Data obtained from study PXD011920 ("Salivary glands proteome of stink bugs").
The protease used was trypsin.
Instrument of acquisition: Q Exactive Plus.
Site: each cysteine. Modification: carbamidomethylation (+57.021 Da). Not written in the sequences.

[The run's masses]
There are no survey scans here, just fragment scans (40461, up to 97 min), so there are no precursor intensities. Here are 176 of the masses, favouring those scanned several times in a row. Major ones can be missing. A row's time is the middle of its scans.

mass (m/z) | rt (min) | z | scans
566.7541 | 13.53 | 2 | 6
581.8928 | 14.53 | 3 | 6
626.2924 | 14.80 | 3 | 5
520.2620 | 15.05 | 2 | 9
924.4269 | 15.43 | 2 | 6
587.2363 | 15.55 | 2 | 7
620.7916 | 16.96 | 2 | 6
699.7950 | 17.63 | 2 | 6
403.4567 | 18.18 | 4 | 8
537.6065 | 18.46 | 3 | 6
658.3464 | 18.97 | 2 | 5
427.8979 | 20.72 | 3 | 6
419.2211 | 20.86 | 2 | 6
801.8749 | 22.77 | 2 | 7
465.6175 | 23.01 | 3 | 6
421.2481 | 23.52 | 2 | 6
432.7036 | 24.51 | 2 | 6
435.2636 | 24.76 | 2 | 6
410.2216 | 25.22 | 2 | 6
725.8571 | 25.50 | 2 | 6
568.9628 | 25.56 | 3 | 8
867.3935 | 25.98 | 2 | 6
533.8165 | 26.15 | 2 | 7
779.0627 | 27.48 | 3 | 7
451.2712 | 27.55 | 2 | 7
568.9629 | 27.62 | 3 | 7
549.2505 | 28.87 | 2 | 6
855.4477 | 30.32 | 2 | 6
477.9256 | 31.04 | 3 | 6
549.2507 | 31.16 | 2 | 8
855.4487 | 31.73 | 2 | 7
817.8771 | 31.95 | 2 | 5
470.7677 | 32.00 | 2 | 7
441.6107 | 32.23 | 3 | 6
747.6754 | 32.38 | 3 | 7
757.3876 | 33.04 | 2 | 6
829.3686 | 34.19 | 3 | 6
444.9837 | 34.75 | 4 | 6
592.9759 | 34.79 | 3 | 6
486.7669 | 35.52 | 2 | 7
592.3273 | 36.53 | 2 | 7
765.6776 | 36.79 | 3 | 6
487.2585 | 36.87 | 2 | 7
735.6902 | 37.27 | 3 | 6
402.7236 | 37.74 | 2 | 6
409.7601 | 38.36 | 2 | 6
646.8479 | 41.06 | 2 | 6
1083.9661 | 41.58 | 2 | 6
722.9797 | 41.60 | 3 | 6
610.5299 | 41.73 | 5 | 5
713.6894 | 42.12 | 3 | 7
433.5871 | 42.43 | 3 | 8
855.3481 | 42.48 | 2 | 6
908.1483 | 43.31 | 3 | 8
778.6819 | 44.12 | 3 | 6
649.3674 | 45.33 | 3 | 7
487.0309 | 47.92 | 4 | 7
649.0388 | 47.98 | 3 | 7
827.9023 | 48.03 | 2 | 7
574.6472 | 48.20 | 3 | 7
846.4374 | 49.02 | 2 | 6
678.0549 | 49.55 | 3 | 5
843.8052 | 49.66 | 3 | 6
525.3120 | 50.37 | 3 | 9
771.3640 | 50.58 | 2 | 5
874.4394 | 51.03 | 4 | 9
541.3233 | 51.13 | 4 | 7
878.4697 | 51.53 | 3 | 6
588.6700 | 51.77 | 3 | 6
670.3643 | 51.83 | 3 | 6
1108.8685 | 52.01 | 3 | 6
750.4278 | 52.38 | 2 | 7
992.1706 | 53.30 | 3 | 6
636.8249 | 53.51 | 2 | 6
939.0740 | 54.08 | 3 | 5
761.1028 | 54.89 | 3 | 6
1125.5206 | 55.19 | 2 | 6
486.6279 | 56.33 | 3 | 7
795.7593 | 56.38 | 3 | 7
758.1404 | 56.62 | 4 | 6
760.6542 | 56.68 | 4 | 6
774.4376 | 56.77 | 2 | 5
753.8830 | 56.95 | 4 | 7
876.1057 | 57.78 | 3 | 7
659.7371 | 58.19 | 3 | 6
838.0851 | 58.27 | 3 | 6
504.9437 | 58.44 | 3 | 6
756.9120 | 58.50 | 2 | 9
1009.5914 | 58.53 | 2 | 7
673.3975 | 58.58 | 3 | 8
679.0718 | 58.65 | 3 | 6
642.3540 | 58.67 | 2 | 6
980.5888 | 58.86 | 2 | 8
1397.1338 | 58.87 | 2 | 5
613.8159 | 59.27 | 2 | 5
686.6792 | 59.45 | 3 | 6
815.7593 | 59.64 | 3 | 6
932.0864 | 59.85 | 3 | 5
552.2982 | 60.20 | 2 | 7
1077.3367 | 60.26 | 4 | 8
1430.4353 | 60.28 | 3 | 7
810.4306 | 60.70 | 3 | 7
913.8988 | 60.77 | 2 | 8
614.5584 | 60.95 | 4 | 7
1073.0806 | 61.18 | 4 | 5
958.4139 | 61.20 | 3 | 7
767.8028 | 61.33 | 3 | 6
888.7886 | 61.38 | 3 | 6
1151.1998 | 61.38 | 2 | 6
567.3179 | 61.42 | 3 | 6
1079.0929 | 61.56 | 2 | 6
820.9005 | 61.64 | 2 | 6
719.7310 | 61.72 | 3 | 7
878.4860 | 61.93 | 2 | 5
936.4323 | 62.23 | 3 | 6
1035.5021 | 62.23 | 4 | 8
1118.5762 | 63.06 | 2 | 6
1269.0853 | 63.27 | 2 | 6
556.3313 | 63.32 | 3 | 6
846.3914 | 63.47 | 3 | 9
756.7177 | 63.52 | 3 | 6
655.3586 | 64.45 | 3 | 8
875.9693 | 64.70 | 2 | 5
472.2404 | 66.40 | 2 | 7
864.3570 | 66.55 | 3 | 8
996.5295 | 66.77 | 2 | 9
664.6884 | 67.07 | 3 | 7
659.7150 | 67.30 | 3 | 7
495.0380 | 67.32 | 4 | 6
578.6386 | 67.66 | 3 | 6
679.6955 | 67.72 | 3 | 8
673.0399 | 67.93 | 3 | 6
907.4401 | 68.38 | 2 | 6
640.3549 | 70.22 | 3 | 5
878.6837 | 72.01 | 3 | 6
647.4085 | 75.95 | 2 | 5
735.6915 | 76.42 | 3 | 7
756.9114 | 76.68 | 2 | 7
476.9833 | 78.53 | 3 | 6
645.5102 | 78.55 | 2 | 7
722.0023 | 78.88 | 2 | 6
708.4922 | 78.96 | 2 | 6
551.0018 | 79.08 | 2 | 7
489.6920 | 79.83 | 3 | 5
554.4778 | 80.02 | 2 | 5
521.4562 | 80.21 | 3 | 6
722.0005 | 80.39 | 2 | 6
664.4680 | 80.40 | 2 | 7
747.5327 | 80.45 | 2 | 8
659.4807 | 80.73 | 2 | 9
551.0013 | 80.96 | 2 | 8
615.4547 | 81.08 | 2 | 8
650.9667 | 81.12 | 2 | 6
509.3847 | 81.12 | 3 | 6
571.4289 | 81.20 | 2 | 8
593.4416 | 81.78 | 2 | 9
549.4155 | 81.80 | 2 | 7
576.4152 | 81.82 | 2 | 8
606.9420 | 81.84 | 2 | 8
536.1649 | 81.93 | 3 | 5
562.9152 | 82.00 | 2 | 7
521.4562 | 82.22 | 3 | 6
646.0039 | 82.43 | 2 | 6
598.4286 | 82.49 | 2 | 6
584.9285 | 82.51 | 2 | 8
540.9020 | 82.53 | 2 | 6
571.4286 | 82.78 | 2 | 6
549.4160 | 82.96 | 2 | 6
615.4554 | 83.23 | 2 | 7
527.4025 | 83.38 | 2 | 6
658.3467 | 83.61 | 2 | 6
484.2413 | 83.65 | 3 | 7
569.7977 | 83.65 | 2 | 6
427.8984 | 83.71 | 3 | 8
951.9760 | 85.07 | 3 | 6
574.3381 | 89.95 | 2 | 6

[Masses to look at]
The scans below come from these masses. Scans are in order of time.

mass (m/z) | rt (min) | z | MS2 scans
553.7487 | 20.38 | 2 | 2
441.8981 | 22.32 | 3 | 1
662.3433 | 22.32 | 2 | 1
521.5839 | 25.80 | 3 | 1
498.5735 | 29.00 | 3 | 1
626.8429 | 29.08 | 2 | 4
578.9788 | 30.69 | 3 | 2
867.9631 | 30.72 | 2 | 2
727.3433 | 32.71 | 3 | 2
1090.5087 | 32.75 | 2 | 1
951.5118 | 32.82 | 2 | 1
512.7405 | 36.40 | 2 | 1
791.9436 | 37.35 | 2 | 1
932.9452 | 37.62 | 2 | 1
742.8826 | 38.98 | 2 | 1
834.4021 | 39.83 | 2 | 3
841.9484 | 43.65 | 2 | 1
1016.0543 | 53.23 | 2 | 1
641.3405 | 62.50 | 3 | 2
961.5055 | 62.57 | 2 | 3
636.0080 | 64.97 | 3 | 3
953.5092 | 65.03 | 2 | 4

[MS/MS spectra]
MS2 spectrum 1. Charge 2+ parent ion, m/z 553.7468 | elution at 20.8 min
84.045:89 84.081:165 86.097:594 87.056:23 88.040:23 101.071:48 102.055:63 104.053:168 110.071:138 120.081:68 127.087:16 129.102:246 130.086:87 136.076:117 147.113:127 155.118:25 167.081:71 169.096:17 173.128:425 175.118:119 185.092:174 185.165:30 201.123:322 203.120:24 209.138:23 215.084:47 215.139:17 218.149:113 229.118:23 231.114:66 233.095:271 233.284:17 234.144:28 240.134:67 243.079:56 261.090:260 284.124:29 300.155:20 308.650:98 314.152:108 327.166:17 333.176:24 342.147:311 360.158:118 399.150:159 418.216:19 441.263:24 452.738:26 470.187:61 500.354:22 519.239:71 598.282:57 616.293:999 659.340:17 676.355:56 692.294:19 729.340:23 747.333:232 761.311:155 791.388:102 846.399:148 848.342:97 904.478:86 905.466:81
Suggested sequence: EMVMPGEDAK 0.99
Matched peaks: {"84.045": "imm. E-H2O", "84.081": "imm. K-NH3", "88.040": "imm. D", "102.055": "a1", "104.053": "imm. M", "129.102": "y1-H2O", "130.086": "y1-NH3", "147.113": "y1", "201.123": "y2-NH3", "203.120": "int. MV-CO", "218.149": "y2", "231.114": "int. MV", "233.095": "a2", "243.079": "b2-H2O", "261.090": "b2", "284.124": "int. PGE", "308.650": "y6++", "333.176": "y3", "342.147": "b3-H2O", "360.158": "b3", "399.150": "int. PGED", "470.187": "int. PGEDA", "519.239": "y5", "598.282": "y6-H2O", "616.293": "y6", "747.333": "y7", "846.399": "y8"}

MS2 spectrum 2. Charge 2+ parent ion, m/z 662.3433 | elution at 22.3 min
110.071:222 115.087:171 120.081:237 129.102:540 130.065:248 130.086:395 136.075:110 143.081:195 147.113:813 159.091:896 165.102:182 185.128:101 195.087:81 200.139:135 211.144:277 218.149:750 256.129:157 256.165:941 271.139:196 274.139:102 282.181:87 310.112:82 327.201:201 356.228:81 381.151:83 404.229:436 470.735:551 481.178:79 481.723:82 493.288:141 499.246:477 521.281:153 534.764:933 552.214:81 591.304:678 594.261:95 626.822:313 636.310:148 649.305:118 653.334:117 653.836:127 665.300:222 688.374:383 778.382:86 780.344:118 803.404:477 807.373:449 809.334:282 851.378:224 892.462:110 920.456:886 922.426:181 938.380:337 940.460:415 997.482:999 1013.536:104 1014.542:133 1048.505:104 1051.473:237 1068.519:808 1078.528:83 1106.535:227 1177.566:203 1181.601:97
Suggested sequence: AAIAGHDGNIWAK 0.99
Matched peaks: {"110.071": "imm. H", "115.087": "a2", "129.102": "y1-H2O", "130.086": "y1-NH3", "143.081": "b2", "147.113": "y1", "159.091": "imm. W", "185.128": "int. AI", "195.087": "int. GH", "200.139": "y2-H2O", "218.149": "y2", "256.165": "b3", "310.112": "int. GHD", "327.201": "b4", "381.151": "int. AGHD", "404.229": "y3", "470.735": "y8++", "493.288": "a6", "499.246": "y9++", "521.281": "b6", "534.764": "y10++", "591.304": "y11++", "626.822": "y12++", "636.310": "b7", "653.334": "p-H2O++", "653.836": "p-NH3++", "688.374": "y6", "803.404": "y7", "807.373": "b9", "892.462": "a10", "920.456": "b10", "940.460": "y8", "997.482": "y9", "1068.519": "y10", "1106.535": "b11", "1177.566": "b12", "1181.601": "y11"}

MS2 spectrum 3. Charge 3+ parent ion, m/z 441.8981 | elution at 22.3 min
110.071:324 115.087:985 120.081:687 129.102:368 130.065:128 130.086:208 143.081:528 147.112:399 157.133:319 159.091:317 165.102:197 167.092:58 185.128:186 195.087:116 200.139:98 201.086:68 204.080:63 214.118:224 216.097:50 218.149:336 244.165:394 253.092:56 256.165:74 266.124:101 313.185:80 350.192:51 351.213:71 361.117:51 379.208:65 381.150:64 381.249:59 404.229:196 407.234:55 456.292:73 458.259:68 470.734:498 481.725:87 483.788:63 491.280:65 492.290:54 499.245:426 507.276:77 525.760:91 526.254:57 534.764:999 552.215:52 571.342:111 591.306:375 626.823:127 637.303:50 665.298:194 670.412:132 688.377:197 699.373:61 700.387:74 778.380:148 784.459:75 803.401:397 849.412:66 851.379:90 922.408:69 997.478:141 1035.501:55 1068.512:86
The same neutral mass as scan 2, at another charge and at about the same time. Recurring here: that scan's y7, y8++, y9, y9++, y10, y10++, y11++ and y12++.
Suggested sequence: AAIAGHDGNIWAK 0.99
Matched peaks: {"110.071": "imm. H", "115.087": "a2", "129.102": "y1-H2O", "130.086": "y1-NH3", "143.081": "b2", "147.112": "y1", "157.133": "int. AI-CO", "159.091": "imm. W", "167.092": "int. GH-CO", "185.128": "int. AI", "195.087": "int. GH", "200.139": "y2-H2O", "218.149": "y2", "253.092": "int. HD", "256.165": "b3", "266.124": "int. AGH", "313.185": "int. AIAG", "379.208": "int. IAGH", "381.150": "int. AGHD", "404.229": "y3", "470.734": "y8++", "499.245": "y9++", "525.760": "y10-H2O++", "526.254": "y10-NH3++", "534.764": "y10++", "591.306": "y11++", "626.823": "y12++", "688.377": "y6", "803.401": "y7", "997.478": "y9", "1068.512": "y10"}

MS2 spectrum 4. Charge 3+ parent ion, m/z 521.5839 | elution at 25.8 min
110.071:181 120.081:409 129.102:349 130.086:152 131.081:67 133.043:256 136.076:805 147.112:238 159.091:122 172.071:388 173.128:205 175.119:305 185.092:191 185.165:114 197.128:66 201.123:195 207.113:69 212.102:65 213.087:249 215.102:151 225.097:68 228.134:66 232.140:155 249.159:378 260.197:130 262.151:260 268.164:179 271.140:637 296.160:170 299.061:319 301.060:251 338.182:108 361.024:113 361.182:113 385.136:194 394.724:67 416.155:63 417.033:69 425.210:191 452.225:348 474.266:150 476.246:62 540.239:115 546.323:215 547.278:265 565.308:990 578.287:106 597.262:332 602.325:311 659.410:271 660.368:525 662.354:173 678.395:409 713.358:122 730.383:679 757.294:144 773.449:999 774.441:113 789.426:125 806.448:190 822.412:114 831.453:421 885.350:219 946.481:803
Suggested sequence: HSSLN[+0.9840]GCQIINYR 0.98
Matched peaks: {"110.071": "imm. H", "133.043": "imm. C(cam)", "136.076": "imm. Y", "175.119": "y1", "225.097": "b2", "338.182": "y2", "425.210": "b4", "452.225": "y3", "540.239": "b5", "565.308": "y4", "597.262": "b6", "678.395": "y5", "757.294": "b7", "789.426": "y6-NH3", "806.448": "y6", "885.350": "b8"}

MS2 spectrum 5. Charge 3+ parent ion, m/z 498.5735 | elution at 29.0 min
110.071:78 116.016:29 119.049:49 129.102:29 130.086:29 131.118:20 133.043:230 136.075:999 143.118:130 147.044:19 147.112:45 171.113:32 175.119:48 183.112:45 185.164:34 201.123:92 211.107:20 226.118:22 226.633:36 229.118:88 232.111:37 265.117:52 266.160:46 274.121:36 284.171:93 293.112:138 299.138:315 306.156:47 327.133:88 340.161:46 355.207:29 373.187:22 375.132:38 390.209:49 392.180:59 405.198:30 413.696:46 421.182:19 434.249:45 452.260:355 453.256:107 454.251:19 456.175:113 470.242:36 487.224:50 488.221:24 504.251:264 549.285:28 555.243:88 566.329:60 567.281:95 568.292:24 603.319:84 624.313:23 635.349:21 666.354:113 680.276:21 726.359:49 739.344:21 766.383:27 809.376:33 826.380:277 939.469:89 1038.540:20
Suggested sequence: YYEVICVDPAHK 0.99
Matched peaks: {"110.071": "imm. H", "129.102": "y1-H2O", "130.086": "y1-NH3", "133.043": "imm. C(cam)", "136.075": "imm. Y", "147.112": "y1", "201.123": "int. EV-CO", "211.107": "int. EV-H2O", "226.633": "y4++", "229.118": "int. EV", "265.117": "int. YE-CO", "266.160": "y2-H2O", "274.121": "int. IC", "284.171": "y2", "293.112": "int. YE", "299.138": "a2", "306.156": "int. PAH", "327.133": "b2", "355.207": "y3", "373.187": "int. VIC", "375.132": "int. CVD", "392.180": "int. YEV", "413.696": "y7++", "421.182": "int. DPAH", "434.249": "y4-H2O", "452.260": "y4", "456.175": "b3", "470.242": "y8++", "555.243": "b4", "567.281": "y5", "666.354": "y6", "826.380": "y7", "939.469": "y8", "1038.540": "y9"}

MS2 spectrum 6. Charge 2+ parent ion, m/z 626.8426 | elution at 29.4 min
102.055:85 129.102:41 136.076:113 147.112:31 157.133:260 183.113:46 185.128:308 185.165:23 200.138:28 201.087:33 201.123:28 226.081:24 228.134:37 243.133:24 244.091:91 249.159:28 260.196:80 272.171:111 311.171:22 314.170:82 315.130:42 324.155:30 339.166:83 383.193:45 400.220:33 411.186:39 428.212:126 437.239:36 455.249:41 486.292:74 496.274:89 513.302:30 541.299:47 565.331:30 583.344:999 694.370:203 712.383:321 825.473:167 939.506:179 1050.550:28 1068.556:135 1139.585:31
Suggested sequence: LAENIEPPEIK 0.99
Matched peaks: {"102.055": "imm. E", "129.102": "y1-H2O", "147.112": "y1", "157.133": "a2", "185.128": "b2", "200.138": "int. NI-CO", "201.087": "int. AE", "226.081": "int. EN-H2O", "228.134": "int. NI", "243.133": "int. IE", "244.091": "int. EN", "260.196": "y2", "314.170": "b3", "315.130": "int. AEN", "324.155": "int. EPP", "400.220": "a4", "411.186": "b4-NH3", "428.212": "b4", "437.239": "int. IEPP", "486.292": "y4", "513.302": "a5", "541.299": "b5", "565.331": "y5-H2O", "583.344": "y5", "694.370": "y6-H2O", "712.383": "y6", "825.473": "y7", "939.506": "y8", "1050.550": "y9-H2O", "1068.556": "y9", "1139.585": "y10"}

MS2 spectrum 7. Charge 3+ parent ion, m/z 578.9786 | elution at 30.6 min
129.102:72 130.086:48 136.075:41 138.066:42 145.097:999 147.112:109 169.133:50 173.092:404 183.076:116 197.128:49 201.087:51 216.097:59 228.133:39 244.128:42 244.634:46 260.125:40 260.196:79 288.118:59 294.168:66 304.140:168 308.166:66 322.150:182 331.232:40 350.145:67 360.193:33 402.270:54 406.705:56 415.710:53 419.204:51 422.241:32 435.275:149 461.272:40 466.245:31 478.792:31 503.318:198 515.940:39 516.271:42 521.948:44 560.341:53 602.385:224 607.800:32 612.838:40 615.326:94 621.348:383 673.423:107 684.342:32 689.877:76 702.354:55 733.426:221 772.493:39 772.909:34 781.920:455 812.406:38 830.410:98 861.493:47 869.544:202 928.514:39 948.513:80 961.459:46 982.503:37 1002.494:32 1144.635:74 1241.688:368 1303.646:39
Suggested sequence: TAPSHPPVSQMVTAAIK 0.99
Matched peaks: {"129.102": "y1-H2O", "130.086": "y1-NH3", "145.097": "a2", "147.112": "y1", "169.133": "int. PV-CO", "173.092": "b2", "197.128": "int. PV", "216.097": "int. SQ", "244.128": "int. TAA", "260.196": "y2", "304.140": "int. PSH-H2O", "322.150": "int. PSH", "331.232": "y3", "402.270": "y4", "419.204": "int. PSHP", "422.241": "y8-H2O++", "466.245": "y9-NH3++", "503.318": "y5", "602.385": "y6", "607.800": "b12-H2O++", "612.838": "y12-NH3++", "615.326": "int. PSHPPV", "621.348": "y12++", "689.877": "y13++", "733.426": "y7", "772.909": "y15-H2O++", "781.920": "y15++", "948.513": "y9", "1002.494": "b10", "1144.635": "y11", "1241.688": "y12"}

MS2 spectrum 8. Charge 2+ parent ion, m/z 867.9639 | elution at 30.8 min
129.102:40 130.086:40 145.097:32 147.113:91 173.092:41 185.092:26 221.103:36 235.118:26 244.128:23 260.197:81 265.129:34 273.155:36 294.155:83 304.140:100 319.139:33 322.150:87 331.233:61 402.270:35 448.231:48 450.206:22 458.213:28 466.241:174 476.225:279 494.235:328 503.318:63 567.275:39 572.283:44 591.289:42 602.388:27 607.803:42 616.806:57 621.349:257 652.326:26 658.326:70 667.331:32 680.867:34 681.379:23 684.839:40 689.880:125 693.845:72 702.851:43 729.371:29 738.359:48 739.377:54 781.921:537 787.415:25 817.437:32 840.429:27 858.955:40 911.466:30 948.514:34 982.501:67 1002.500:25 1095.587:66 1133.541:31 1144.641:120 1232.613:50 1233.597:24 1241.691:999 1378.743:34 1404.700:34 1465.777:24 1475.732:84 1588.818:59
The same neutral mass as scan 7, at another charge and at about the same time. The peaks in common include scan 7's y5, y6, y9, y11, y12, y12++, y13++ and y15++.
Suggested sequence: TAPSHPPVSQMVTAAIK 0.99
Matched peaks: {"129.102": "y1-H2O", "130.086": "y1-NH3", "145.097": "a2", "147.113": "y1", "173.092": "b2", "185.092": "int. PS", "235.118": "int. HP", "244.128": "int. TAA", "260.197": "y2", "304.140": "int. PSH-H2O", "322.150": "int. PSH", "331.233": "y3", "402.270": "y4", "466.241": "a5", "476.225": "b5-H2O", "494.235": "b5", "503.318": "y5", "567.275": "b11++", "591.289": "b6", "602.388": "y6", "607.803": "b12-H2O++", "616.806": "b12++", "621.349": "y12++", "658.326": "b13-H2O++", "667.331": "b13++", "680.867": "y13-H2O++", "689.880": "y13++", "693.845": "b14-H2O++", "702.851": "b14++", "729.371": "b15-H2O++", "781.921": "y15++", "787.415": "b8", "817.437": "y16++", "858.955": "p-H2O++", "948.514": "y9", "1002.500": "b10", "1133.541": "b11", "1144.641": "y11", "1232.613": "b12", "1241.691": "y12", "1378.743": "y13", "1404.700": "b14", "1465.777": "y14", "1475.732": "b15", "1588.818": "b16"}

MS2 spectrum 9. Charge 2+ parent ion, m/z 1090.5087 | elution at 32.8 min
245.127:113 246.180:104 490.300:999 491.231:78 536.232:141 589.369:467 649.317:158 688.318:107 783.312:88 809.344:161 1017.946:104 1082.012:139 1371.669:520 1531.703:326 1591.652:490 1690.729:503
Suggested sequence: KYEDICPSTHNMDVPFVK 0.90
Matched peaks: {"245.127": "int. PF", "246.180": "y2", "490.300": "y4", "536.232": "b4", "589.369": "y5", "649.317": "b5", "809.344": "b6", "1017.946": "y17-NH3++", "1082.012": "p-NH3++", "1371.669": "y12", "1531.703": "y13", "1591.652": "b13", "1690.729": "b14"}

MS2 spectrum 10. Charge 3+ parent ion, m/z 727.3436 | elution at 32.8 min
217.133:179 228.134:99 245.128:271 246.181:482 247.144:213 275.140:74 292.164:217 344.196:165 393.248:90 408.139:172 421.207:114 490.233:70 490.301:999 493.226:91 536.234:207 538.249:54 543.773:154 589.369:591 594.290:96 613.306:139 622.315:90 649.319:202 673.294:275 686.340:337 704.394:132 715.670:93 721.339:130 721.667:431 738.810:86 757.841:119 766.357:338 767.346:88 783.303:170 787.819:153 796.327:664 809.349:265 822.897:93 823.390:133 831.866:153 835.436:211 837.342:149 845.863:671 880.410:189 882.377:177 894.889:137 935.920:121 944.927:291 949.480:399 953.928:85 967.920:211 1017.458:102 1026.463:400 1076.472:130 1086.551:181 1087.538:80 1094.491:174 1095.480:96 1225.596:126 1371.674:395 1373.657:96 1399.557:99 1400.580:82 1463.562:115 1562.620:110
The same neutral mass as scan 9, in a different charge state and at about the same time. Recurring here: that scan's b4, b5, b6, y2, y4, y5 and y12.
Suggested sequence: KYEDICPSTHNMDVPFVK 0.99
Matched peaks: {"217.133": "int. PF-CO", "245.128": "int. PF", "246.181": "y2", "247.144": "int. FV", "275.140": "b2-NH3", "292.164": "b2", "344.196": "int. VPF", "393.248": "y3", "408.139": "int. YED", "421.207": "b3", "490.301": "y4", "536.234": "b4", "543.773": "y9++", "589.369": "y5", "649.319": "b5", "673.294": "b11++", "686.340": "y12++", "704.394": "y6", "721.339": "p-H2O+++", "721.667": "p-NH3+++", "738.810": "b12++", "757.841": "y13-NH3++", "766.357": "y13++", "787.819": "b13-NH3++", "796.327": "b13++", "809.349": "b6", "822.897": "y14++", "835.436": "y7", "837.342": "b14-NH3++", "845.863": "b14++", "880.410": "y15++", "935.920": "y16-H2O++", "944.927": "y16++", "949.480": "y8", "967.920": "b16++", "1017.458": "b17++", "1026.463": "y17++", "1076.472": "b9-H2O", "1371.674": "y12"}

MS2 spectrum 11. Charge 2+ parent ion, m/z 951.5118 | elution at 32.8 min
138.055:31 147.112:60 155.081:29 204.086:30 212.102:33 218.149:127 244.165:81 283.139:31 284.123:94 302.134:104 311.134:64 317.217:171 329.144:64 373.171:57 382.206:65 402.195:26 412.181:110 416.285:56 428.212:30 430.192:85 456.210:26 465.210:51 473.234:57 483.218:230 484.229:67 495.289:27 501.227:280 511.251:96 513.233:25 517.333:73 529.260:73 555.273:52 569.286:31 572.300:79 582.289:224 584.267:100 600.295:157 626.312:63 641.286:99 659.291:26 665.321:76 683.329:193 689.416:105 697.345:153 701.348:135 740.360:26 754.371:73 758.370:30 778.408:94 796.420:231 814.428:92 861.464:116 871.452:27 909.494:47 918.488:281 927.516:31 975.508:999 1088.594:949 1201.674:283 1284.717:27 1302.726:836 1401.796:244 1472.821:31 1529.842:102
Suggested sequence: ATEAGAVTIIGGGDTATVVAK 0.99
Matched peaks: {"147.112": "y1", "155.081": "b2-H2O", "218.149": "y2", "284.123": "b3-H2O", "302.134": "b3", "317.217": "y3", "329.144": "int. EAGA", "373.171": "b4", "402.195": "a5", "412.181": "b5-H2O", "416.285": "y4", "430.192": "b5", "473.234": "a6", "483.218": "b6-H2O", "501.227": "b6", "517.333": "y5", "572.300": "a7", "582.289": "b7-H2O", "600.295": "b7", "683.329": "b8-H2O", "689.416": "y7", "701.348": "b8", "796.420": "b9-H2O", "814.428": "b9", "861.464": "y9", "909.494": "b10-H2O", "918.488": "y10", "927.516": "b10", "975.508": "y11", "1088.594": "y12", "1201.674": "y13", "1284.717": "y14-H2O", "1302.726": "y14", "1401.796": "y15", "1472.821": "y16", "1529.842": "y17"}

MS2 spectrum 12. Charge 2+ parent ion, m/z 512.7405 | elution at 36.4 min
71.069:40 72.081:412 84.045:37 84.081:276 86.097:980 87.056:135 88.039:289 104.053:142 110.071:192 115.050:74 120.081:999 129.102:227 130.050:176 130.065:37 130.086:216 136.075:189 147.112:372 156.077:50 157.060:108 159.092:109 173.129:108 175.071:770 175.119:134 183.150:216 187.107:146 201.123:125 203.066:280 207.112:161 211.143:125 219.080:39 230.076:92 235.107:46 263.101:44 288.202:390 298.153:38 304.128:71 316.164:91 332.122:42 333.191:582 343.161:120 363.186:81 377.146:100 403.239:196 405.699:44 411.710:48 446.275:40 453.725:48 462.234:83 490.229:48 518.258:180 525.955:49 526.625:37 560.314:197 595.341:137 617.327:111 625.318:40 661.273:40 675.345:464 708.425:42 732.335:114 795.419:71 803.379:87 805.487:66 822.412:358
Suggested sequence: DSFDNIWK 0.95
Matched peaks: {"84.081": "imm. K-NH3", "86.097": "imm. L/I", "87.056": "imm. N", "88.039": "a1", "120.081": "imm. F", "129.102": "y1-H2O", "130.086": "y1-NH3", "147.112": "y1", "159.092": "imm. W", "175.071": "a2", "203.066": "b2", "207.112": "int. SF-CO", "230.076": "int. DN", "235.107": "int. SF", "263.101": "int. FD", "316.164": "y2-NH3", "332.122": "b3-H2O", "333.191": "y2", "343.161": "int. DNI", "377.146": "int. FDN", "411.710": "y6++", "446.275": "y3", "490.229": "int. FDNI", "560.314": "y4", "675.345": "y5", "822.412": "y6"}

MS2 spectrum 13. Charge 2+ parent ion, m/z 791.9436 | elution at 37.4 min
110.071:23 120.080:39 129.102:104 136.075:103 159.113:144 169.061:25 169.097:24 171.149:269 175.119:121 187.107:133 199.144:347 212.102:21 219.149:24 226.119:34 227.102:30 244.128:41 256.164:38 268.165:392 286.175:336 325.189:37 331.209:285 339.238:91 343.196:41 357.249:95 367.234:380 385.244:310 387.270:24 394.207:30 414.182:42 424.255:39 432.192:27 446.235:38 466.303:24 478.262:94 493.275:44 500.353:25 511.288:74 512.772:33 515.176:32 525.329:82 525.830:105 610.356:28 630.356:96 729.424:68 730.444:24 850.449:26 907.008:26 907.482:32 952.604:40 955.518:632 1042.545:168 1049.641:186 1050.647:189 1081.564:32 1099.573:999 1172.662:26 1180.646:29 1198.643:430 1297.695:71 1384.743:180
Suggested sequence: VVSVVGSPEVALN[+0.9840]GVR 0.99
Matched peaks: {"159.113": "int. VS-CO", "169.097": "int. VS-H2O", "171.149": "a2", "175.119": "y1", "187.107": "int. VS", "199.144": "b2", "226.119": "int. VGS-H2O", "227.102": "int. PE", "244.128": "int. VGS", "256.164": "int. VVG", "268.165": "b3-H2O", "286.175": "b3", "331.209": "y3", "343.196": "int. SVVG", "357.249": "a4", "367.234": "b4-H2O", "385.244": "b4", "446.235": "y4", "466.303": "b5-H2O", "478.262": "y9++", "512.772": "y10-H2O++", "610.356": "b7-H2O", "630.356": "y6", "729.424": "y7", "955.518": "y9", "1042.545": "y10", "1081.564": "y11-H2O", "1099.573": "y11", "1198.643": "y12", "1384.743": "y14"}

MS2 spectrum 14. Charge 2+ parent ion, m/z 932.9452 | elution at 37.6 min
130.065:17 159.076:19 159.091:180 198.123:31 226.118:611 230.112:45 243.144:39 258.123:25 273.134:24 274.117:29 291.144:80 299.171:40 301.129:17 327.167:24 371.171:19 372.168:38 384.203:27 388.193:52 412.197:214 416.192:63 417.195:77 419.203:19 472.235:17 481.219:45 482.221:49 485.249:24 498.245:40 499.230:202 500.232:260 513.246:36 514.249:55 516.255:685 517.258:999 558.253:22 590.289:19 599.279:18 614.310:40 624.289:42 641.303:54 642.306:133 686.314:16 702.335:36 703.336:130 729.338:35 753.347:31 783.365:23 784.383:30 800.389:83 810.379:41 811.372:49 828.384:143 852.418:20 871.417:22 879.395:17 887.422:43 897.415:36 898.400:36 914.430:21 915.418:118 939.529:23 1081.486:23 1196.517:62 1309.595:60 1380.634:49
Suggested sequence: LANWAIDNDVYSDNVR 0.90
Matched peaks: {"159.091": "imm. W", "299.171": "b3", "485.249": "b4", "590.289": "y5", "753.347": "y6", "852.418": "y7", "1081.486": "y9", "1196.517": "y10", "1309.595": "y11", "1380.634": "y12"}

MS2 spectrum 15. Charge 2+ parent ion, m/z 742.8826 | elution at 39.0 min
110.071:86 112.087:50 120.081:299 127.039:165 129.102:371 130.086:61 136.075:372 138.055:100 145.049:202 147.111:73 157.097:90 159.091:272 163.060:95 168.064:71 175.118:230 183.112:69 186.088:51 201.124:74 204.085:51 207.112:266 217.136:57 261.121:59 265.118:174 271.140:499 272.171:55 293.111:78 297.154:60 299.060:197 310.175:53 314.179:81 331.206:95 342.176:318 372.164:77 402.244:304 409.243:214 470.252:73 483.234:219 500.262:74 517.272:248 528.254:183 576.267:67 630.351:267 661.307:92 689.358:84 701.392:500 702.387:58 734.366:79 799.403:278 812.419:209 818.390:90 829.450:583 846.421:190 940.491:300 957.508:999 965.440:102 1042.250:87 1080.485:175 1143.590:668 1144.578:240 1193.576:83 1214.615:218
Suggested sequence: GVNAWQQALDAGVR 0.99
Matched peaks: {"112.087": "imm. R-NH3", "129.102": "a2", "157.097": "b2", "159.091": "imm. W", "175.118": "y1", "186.088": "int. NA", "271.140": "b3", "314.179": "y3-NH3", "331.206": "y3", "342.176": "b4", "372.164": "int. NAW", "402.244": "y4", "470.252": "y9-H2O++", "500.262": "a5", "517.272": "y5", "528.254": "b5", "630.351": "y6", "701.392": "y7", "734.366": "p-NH3++", "812.419": "y8-NH3", "829.450": "y8", "957.508": "y9", "1143.590": "y10", "1193.576": "b12-H2O", "1214.615": "y11"}

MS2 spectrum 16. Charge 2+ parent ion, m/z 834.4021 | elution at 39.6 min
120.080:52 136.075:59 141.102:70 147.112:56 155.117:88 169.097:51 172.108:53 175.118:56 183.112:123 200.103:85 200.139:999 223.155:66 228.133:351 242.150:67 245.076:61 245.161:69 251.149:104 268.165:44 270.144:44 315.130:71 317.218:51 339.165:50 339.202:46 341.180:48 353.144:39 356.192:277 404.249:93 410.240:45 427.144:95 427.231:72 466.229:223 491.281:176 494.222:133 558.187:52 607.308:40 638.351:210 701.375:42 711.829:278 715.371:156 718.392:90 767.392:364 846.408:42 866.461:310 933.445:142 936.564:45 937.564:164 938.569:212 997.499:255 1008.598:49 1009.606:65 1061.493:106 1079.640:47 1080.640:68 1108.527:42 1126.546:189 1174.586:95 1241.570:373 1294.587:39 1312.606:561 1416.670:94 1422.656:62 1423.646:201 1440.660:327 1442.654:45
Suggested sequence: NIQADEMVEFSSGLK 0.99
Matched peaks: {"120.080": "imm. F", "147.112": "y1", "172.108": "int. QA-CO", "200.103": "int. QA", "200.139": "a2", "228.133": "b2", "242.150": "int. IQ", "245.076": "int. DE", "315.130": "int. QAD", "317.218": "y3", "339.165": "b3-NH3", "356.192": "b3", "404.249": "y4", "427.231": "b4", "491.281": "y5", "638.351": "y6", "711.829": "y13-H2O++", "767.392": "y7", "866.461": "y8", "997.499": "y9", "1108.527": "y10-H2O", "1126.546": "y10", "1241.570": "y11", "1294.587": "y12-H2O", "1312.606": "y12", "1422.656": "y13-H2O", "1423.646": "y13-NH3", "1440.660": "y13"}

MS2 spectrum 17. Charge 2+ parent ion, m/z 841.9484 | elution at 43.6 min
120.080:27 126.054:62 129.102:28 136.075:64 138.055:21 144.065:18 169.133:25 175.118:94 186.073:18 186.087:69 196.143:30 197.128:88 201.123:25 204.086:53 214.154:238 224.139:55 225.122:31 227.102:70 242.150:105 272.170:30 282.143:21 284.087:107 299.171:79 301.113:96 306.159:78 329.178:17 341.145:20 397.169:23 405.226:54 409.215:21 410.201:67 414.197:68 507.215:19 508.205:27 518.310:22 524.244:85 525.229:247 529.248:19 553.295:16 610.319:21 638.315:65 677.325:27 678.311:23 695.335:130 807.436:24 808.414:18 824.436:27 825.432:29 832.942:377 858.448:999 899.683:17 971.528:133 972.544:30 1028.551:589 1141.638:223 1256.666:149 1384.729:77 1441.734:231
Suggested sequence: QLGQDLGLPNEIVMR 0.99
Matched peaks: {"175.118": "y1", "186.087": "int. GQ", "214.154": "a2", "224.139": "b2-H2O", "225.122": "b2-NH3", "242.150": "b2", "282.143": "b3-NH3", "299.171": "b3", "301.113": "int. GQD", "306.159": "y2", "341.145": "int. PNE", "405.226": "y3", "409.215": "b4-H2O", "410.201": "b4-NH3", "414.197": "int. LGQD", "518.310": "y4", "524.244": "b5-H2O", "525.229": "b5-NH3", "553.295": "int. PNEIV", "638.315": "b6-NH3", "695.335": "b7-NH3", "807.436": "b8-H2O", "808.414": "b8-NH3", "832.942": "p-H2O++", "858.448": "y7", "971.528": "y8", "1028.551": "y9", "1141.638": "y10", "1256.666": "y11", "1384.729": "y12", "1441.734": "y13"}

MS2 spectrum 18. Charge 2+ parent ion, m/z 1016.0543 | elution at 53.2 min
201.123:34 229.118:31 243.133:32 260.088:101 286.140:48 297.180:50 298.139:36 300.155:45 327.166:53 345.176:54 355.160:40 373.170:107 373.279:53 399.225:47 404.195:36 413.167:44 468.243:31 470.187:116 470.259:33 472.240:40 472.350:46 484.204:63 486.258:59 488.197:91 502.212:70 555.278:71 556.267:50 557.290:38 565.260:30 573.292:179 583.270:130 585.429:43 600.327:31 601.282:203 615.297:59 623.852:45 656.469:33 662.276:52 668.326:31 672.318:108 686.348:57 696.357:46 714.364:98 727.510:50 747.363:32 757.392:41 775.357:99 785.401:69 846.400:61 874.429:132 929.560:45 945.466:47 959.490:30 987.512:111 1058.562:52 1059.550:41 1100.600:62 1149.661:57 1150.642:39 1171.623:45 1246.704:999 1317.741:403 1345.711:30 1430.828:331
Suggested sequence: EVSDGIIAPGYSE[+14.0157]AALALLK 0.35
Matched peaks: {"201.123": "a2", "229.118": "b2", "260.088": "int. SDG", "286.140": "int. DGI", "298.139": "b3-H2O", "373.170": "int. SDGI", "373.279": "y3", "399.225": "int. DGII", "413.167": "b4-H2O", "470.187": "b5-H2O", "488.197": "b5", "583.270": "b6-H2O", "601.282": "b6", "623.852": "y12++", "696.357": "b7-H2O", "714.364": "b7", "785.401": "b8", "929.560": "y9", "1149.661": "y11", "1246.704": "y12", "1317.741": "y13", "1430.828": "y14"}

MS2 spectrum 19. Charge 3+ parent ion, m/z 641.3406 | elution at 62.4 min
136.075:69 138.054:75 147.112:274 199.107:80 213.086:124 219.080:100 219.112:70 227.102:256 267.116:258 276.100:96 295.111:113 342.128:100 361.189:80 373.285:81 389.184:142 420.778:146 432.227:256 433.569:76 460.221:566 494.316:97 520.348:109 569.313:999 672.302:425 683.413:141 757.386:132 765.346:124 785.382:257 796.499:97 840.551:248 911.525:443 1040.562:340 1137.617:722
Suggested sequence: AM[+15.9949]GLAPDLPEDLYFLIK 0.99
Matched peaks: {"136.075": "imm. Y", "147.112": "y1", "199.107": "int. PE-CO", "213.086": "int. PD", "219.080": "b2", "227.102": "int. PE", "276.100": "b3", "342.128": "int. PED", "361.189": "a4", "373.285": "y3", "389.184": "b4", "432.227": "a5", "460.221": "b5", "520.348": "y4", "569.313": "y9++", "672.302": "b7", "683.413": "y5", "757.386": "a8", "765.346": "int. PEDLYF", "785.382": "b8", "796.499": "y6", "911.525": "y7", "1040.562": "y8", "1137.617": "y9"}

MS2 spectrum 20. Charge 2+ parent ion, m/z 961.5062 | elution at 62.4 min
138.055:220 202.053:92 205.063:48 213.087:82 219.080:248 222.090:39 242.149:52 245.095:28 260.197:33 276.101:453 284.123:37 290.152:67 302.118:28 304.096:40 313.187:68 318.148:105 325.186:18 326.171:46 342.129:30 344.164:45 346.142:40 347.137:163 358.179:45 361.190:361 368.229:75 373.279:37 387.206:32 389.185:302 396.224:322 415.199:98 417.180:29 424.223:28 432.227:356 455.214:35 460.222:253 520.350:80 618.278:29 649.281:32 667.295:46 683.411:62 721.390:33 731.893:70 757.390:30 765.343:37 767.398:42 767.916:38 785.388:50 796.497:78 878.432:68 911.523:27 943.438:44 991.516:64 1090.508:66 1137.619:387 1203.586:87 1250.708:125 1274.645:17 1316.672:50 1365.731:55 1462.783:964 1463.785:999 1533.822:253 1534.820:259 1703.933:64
Same neutral mass as scan 19, at another charge and at about the same time. Shared peaks include that scan's b5, b8, y3, y4, y5, y6, y7 and y9.
Suggested sequence: AM[+15.9949]GLAPDLPEDLYFLIK 0.99
Matched peaks: {"205.063": "int. M[+15.9949]G", "213.087": "int. PD", "219.080": "b2", "242.149": "int. GLA", "260.197": "y2", "276.101": "b3", "284.123": "int. APD", "318.148": "int. M[+15.9949]GL", "325.186": "b4-CH4SO", "326.171": "int. PDL", "342.129": "int. PED", "361.190": "a4", "373.279": "y3", "389.185": "b4", "396.224": "b5-CH4SO", "424.223": "int. LYF", "432.227": "a5", "455.214": "int. DLPE", "460.222": "b5", "520.350": "y4", "618.278": "int. PEDLY", "667.295": "int. PDLPED", "683.411": "y5", "721.390": "b8-CH4SO", "731.893": "y12++", "757.390": "a8", "765.343": "int. PEDLYF", "785.388": "b8", "796.497": "y6", "911.523": "y7", "1137.619": "y9", "1250.708": "y10", "1365.731": "y11", "1462.783": "y12", "1463.785": "y12 M+1", "1533.822": "y13", "1534.820": "y13 M+1", "1703.933": "y15"}

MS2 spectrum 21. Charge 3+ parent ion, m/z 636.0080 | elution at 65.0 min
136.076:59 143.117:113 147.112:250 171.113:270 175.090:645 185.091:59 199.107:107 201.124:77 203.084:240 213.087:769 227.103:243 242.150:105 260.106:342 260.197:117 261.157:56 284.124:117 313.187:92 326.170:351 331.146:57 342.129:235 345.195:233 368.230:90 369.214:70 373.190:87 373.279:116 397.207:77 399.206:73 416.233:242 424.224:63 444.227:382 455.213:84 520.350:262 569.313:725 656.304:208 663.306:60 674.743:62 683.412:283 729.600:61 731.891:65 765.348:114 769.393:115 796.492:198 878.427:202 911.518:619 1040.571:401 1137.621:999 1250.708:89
Against scan 20, this peptide measures about 16.00 Da lighter. Recurring here: scan 20's y3, y4, y5, y6, y7, y9, y10 and y12++. Moved by the same mass: scan 20's b2 to 203.084, b3 to 260.106, b4 to 373.190, b5 to 444.227, b8 to 769.393.
Suggested sequence: AMGLAPDLPEDLYFLIK 0.99
Matched peaks: {"136.076": "imm. Y", "143.117": "int. GL-CO", "147.112": "y1", "171.113": "int. GL", "175.090": "a2", "185.091": "int. PD-CO", "199.107": "int. PE-CO", "203.084": "b2", "213.087": "int. PD", "227.103": "int. PE", "242.150": "int. GLA", "260.106": "b3", "260.197": "y2", "261.157": "int. FL", "284.124": "int. APD", "326.170": "int. PDL", "342.129": "int. PED", "345.195": "a4", "373.190": "b4", "373.279": "y3", "397.207": "int. LAPD", "416.233": "a5", "424.224": "int. LYF", "444.227": "b5", "455.213": "int. DLPE", "520.350": "y4", "569.313": "y9++", "656.304": "b7", "683.412": "y5", "731.891": "y12++", "765.348": "int. PEDLYF", "769.393": "b8", "796.492": "y6", "911.518": "y7", "1040.571": "y8", "1137.621": "y9", "1250.708": "y10"}

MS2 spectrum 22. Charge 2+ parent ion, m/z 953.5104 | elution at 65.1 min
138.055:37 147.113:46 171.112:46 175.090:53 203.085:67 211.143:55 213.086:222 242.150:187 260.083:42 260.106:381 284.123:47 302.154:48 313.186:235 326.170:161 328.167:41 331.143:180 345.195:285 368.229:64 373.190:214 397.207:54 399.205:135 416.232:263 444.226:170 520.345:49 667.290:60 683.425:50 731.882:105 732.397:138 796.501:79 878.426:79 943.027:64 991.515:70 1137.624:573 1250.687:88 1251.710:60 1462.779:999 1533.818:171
Same neutral mass as scan 21, at another charge and at about the same time. Recurring here: that scan's b3, b4, b5, y1, y4, y6, y9 and y10.
Suggested sequence: AMGLAPDLPEDLYFLIK 0.90
Matched peaks: {"147.113": "y1", "171.112": "int. GL", "175.090": "a2", "203.085": "b2", "211.143": "int. LP", "213.086": "int. PD", "242.150": "int. GLA", "260.106": "b3", "284.123": "int. APD", "302.154": "int. MGL", "326.170": "int. PDL", "345.195": "a4", "373.190": "b4", "397.207": "int. LAPD", "416.232": "a5", "444.226": "b5", "520.345": "y4", "667.290": "int. PDLPED", "796.501": "y6", "1137.624": "y9", "1250.687": "y10", "1462.779": "y12", "1533.818": "y13"}

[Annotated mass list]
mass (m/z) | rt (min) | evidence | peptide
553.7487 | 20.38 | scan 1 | EMVMPGEDAK
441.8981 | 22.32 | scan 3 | AAIAGHDGNIWAK
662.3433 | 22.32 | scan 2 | AAIAGHDGNIWAK
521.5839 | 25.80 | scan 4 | HSSLN[+0.9840]GCQIINYR
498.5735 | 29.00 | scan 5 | YYEVICVDPAHK
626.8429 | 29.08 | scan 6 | LAENIEPPEIK
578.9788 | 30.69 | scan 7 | TAPSHPPVSQMVTAAIK
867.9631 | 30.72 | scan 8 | TAPSHPPVSQMVTAAIK
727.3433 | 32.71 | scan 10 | KYEDICPSTHNMDVPFVK
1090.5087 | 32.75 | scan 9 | KYEDICPSTHNMDVPFVK
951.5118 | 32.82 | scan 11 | ATEAGAVTIIGGGDTATVVAK
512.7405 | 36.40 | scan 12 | DSFDNIWK
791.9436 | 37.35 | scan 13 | VVSVVGSPEVALN[+0.9840]GVR
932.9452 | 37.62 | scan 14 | LANWAIDNDVYSDNVR
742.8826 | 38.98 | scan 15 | GVNAWQQALDAGVR
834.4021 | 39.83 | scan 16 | NIQADEMVEFSSGLK
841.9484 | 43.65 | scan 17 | QLGQDLGLPNEIVMR
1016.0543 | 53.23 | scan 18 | EVSDGIIAPGYSE[+14.0157]AALALLK (only a guess)
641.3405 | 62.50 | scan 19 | AM[+15.9949]GLAPDLPEDLYFLIK
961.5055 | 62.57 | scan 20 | AM[+15.9949]GLAPDLPEDLYFLIK
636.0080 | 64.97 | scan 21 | AMGLAPDLPEDLYFLIK
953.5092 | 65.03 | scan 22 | AMGLAPDLPEDLYFLIK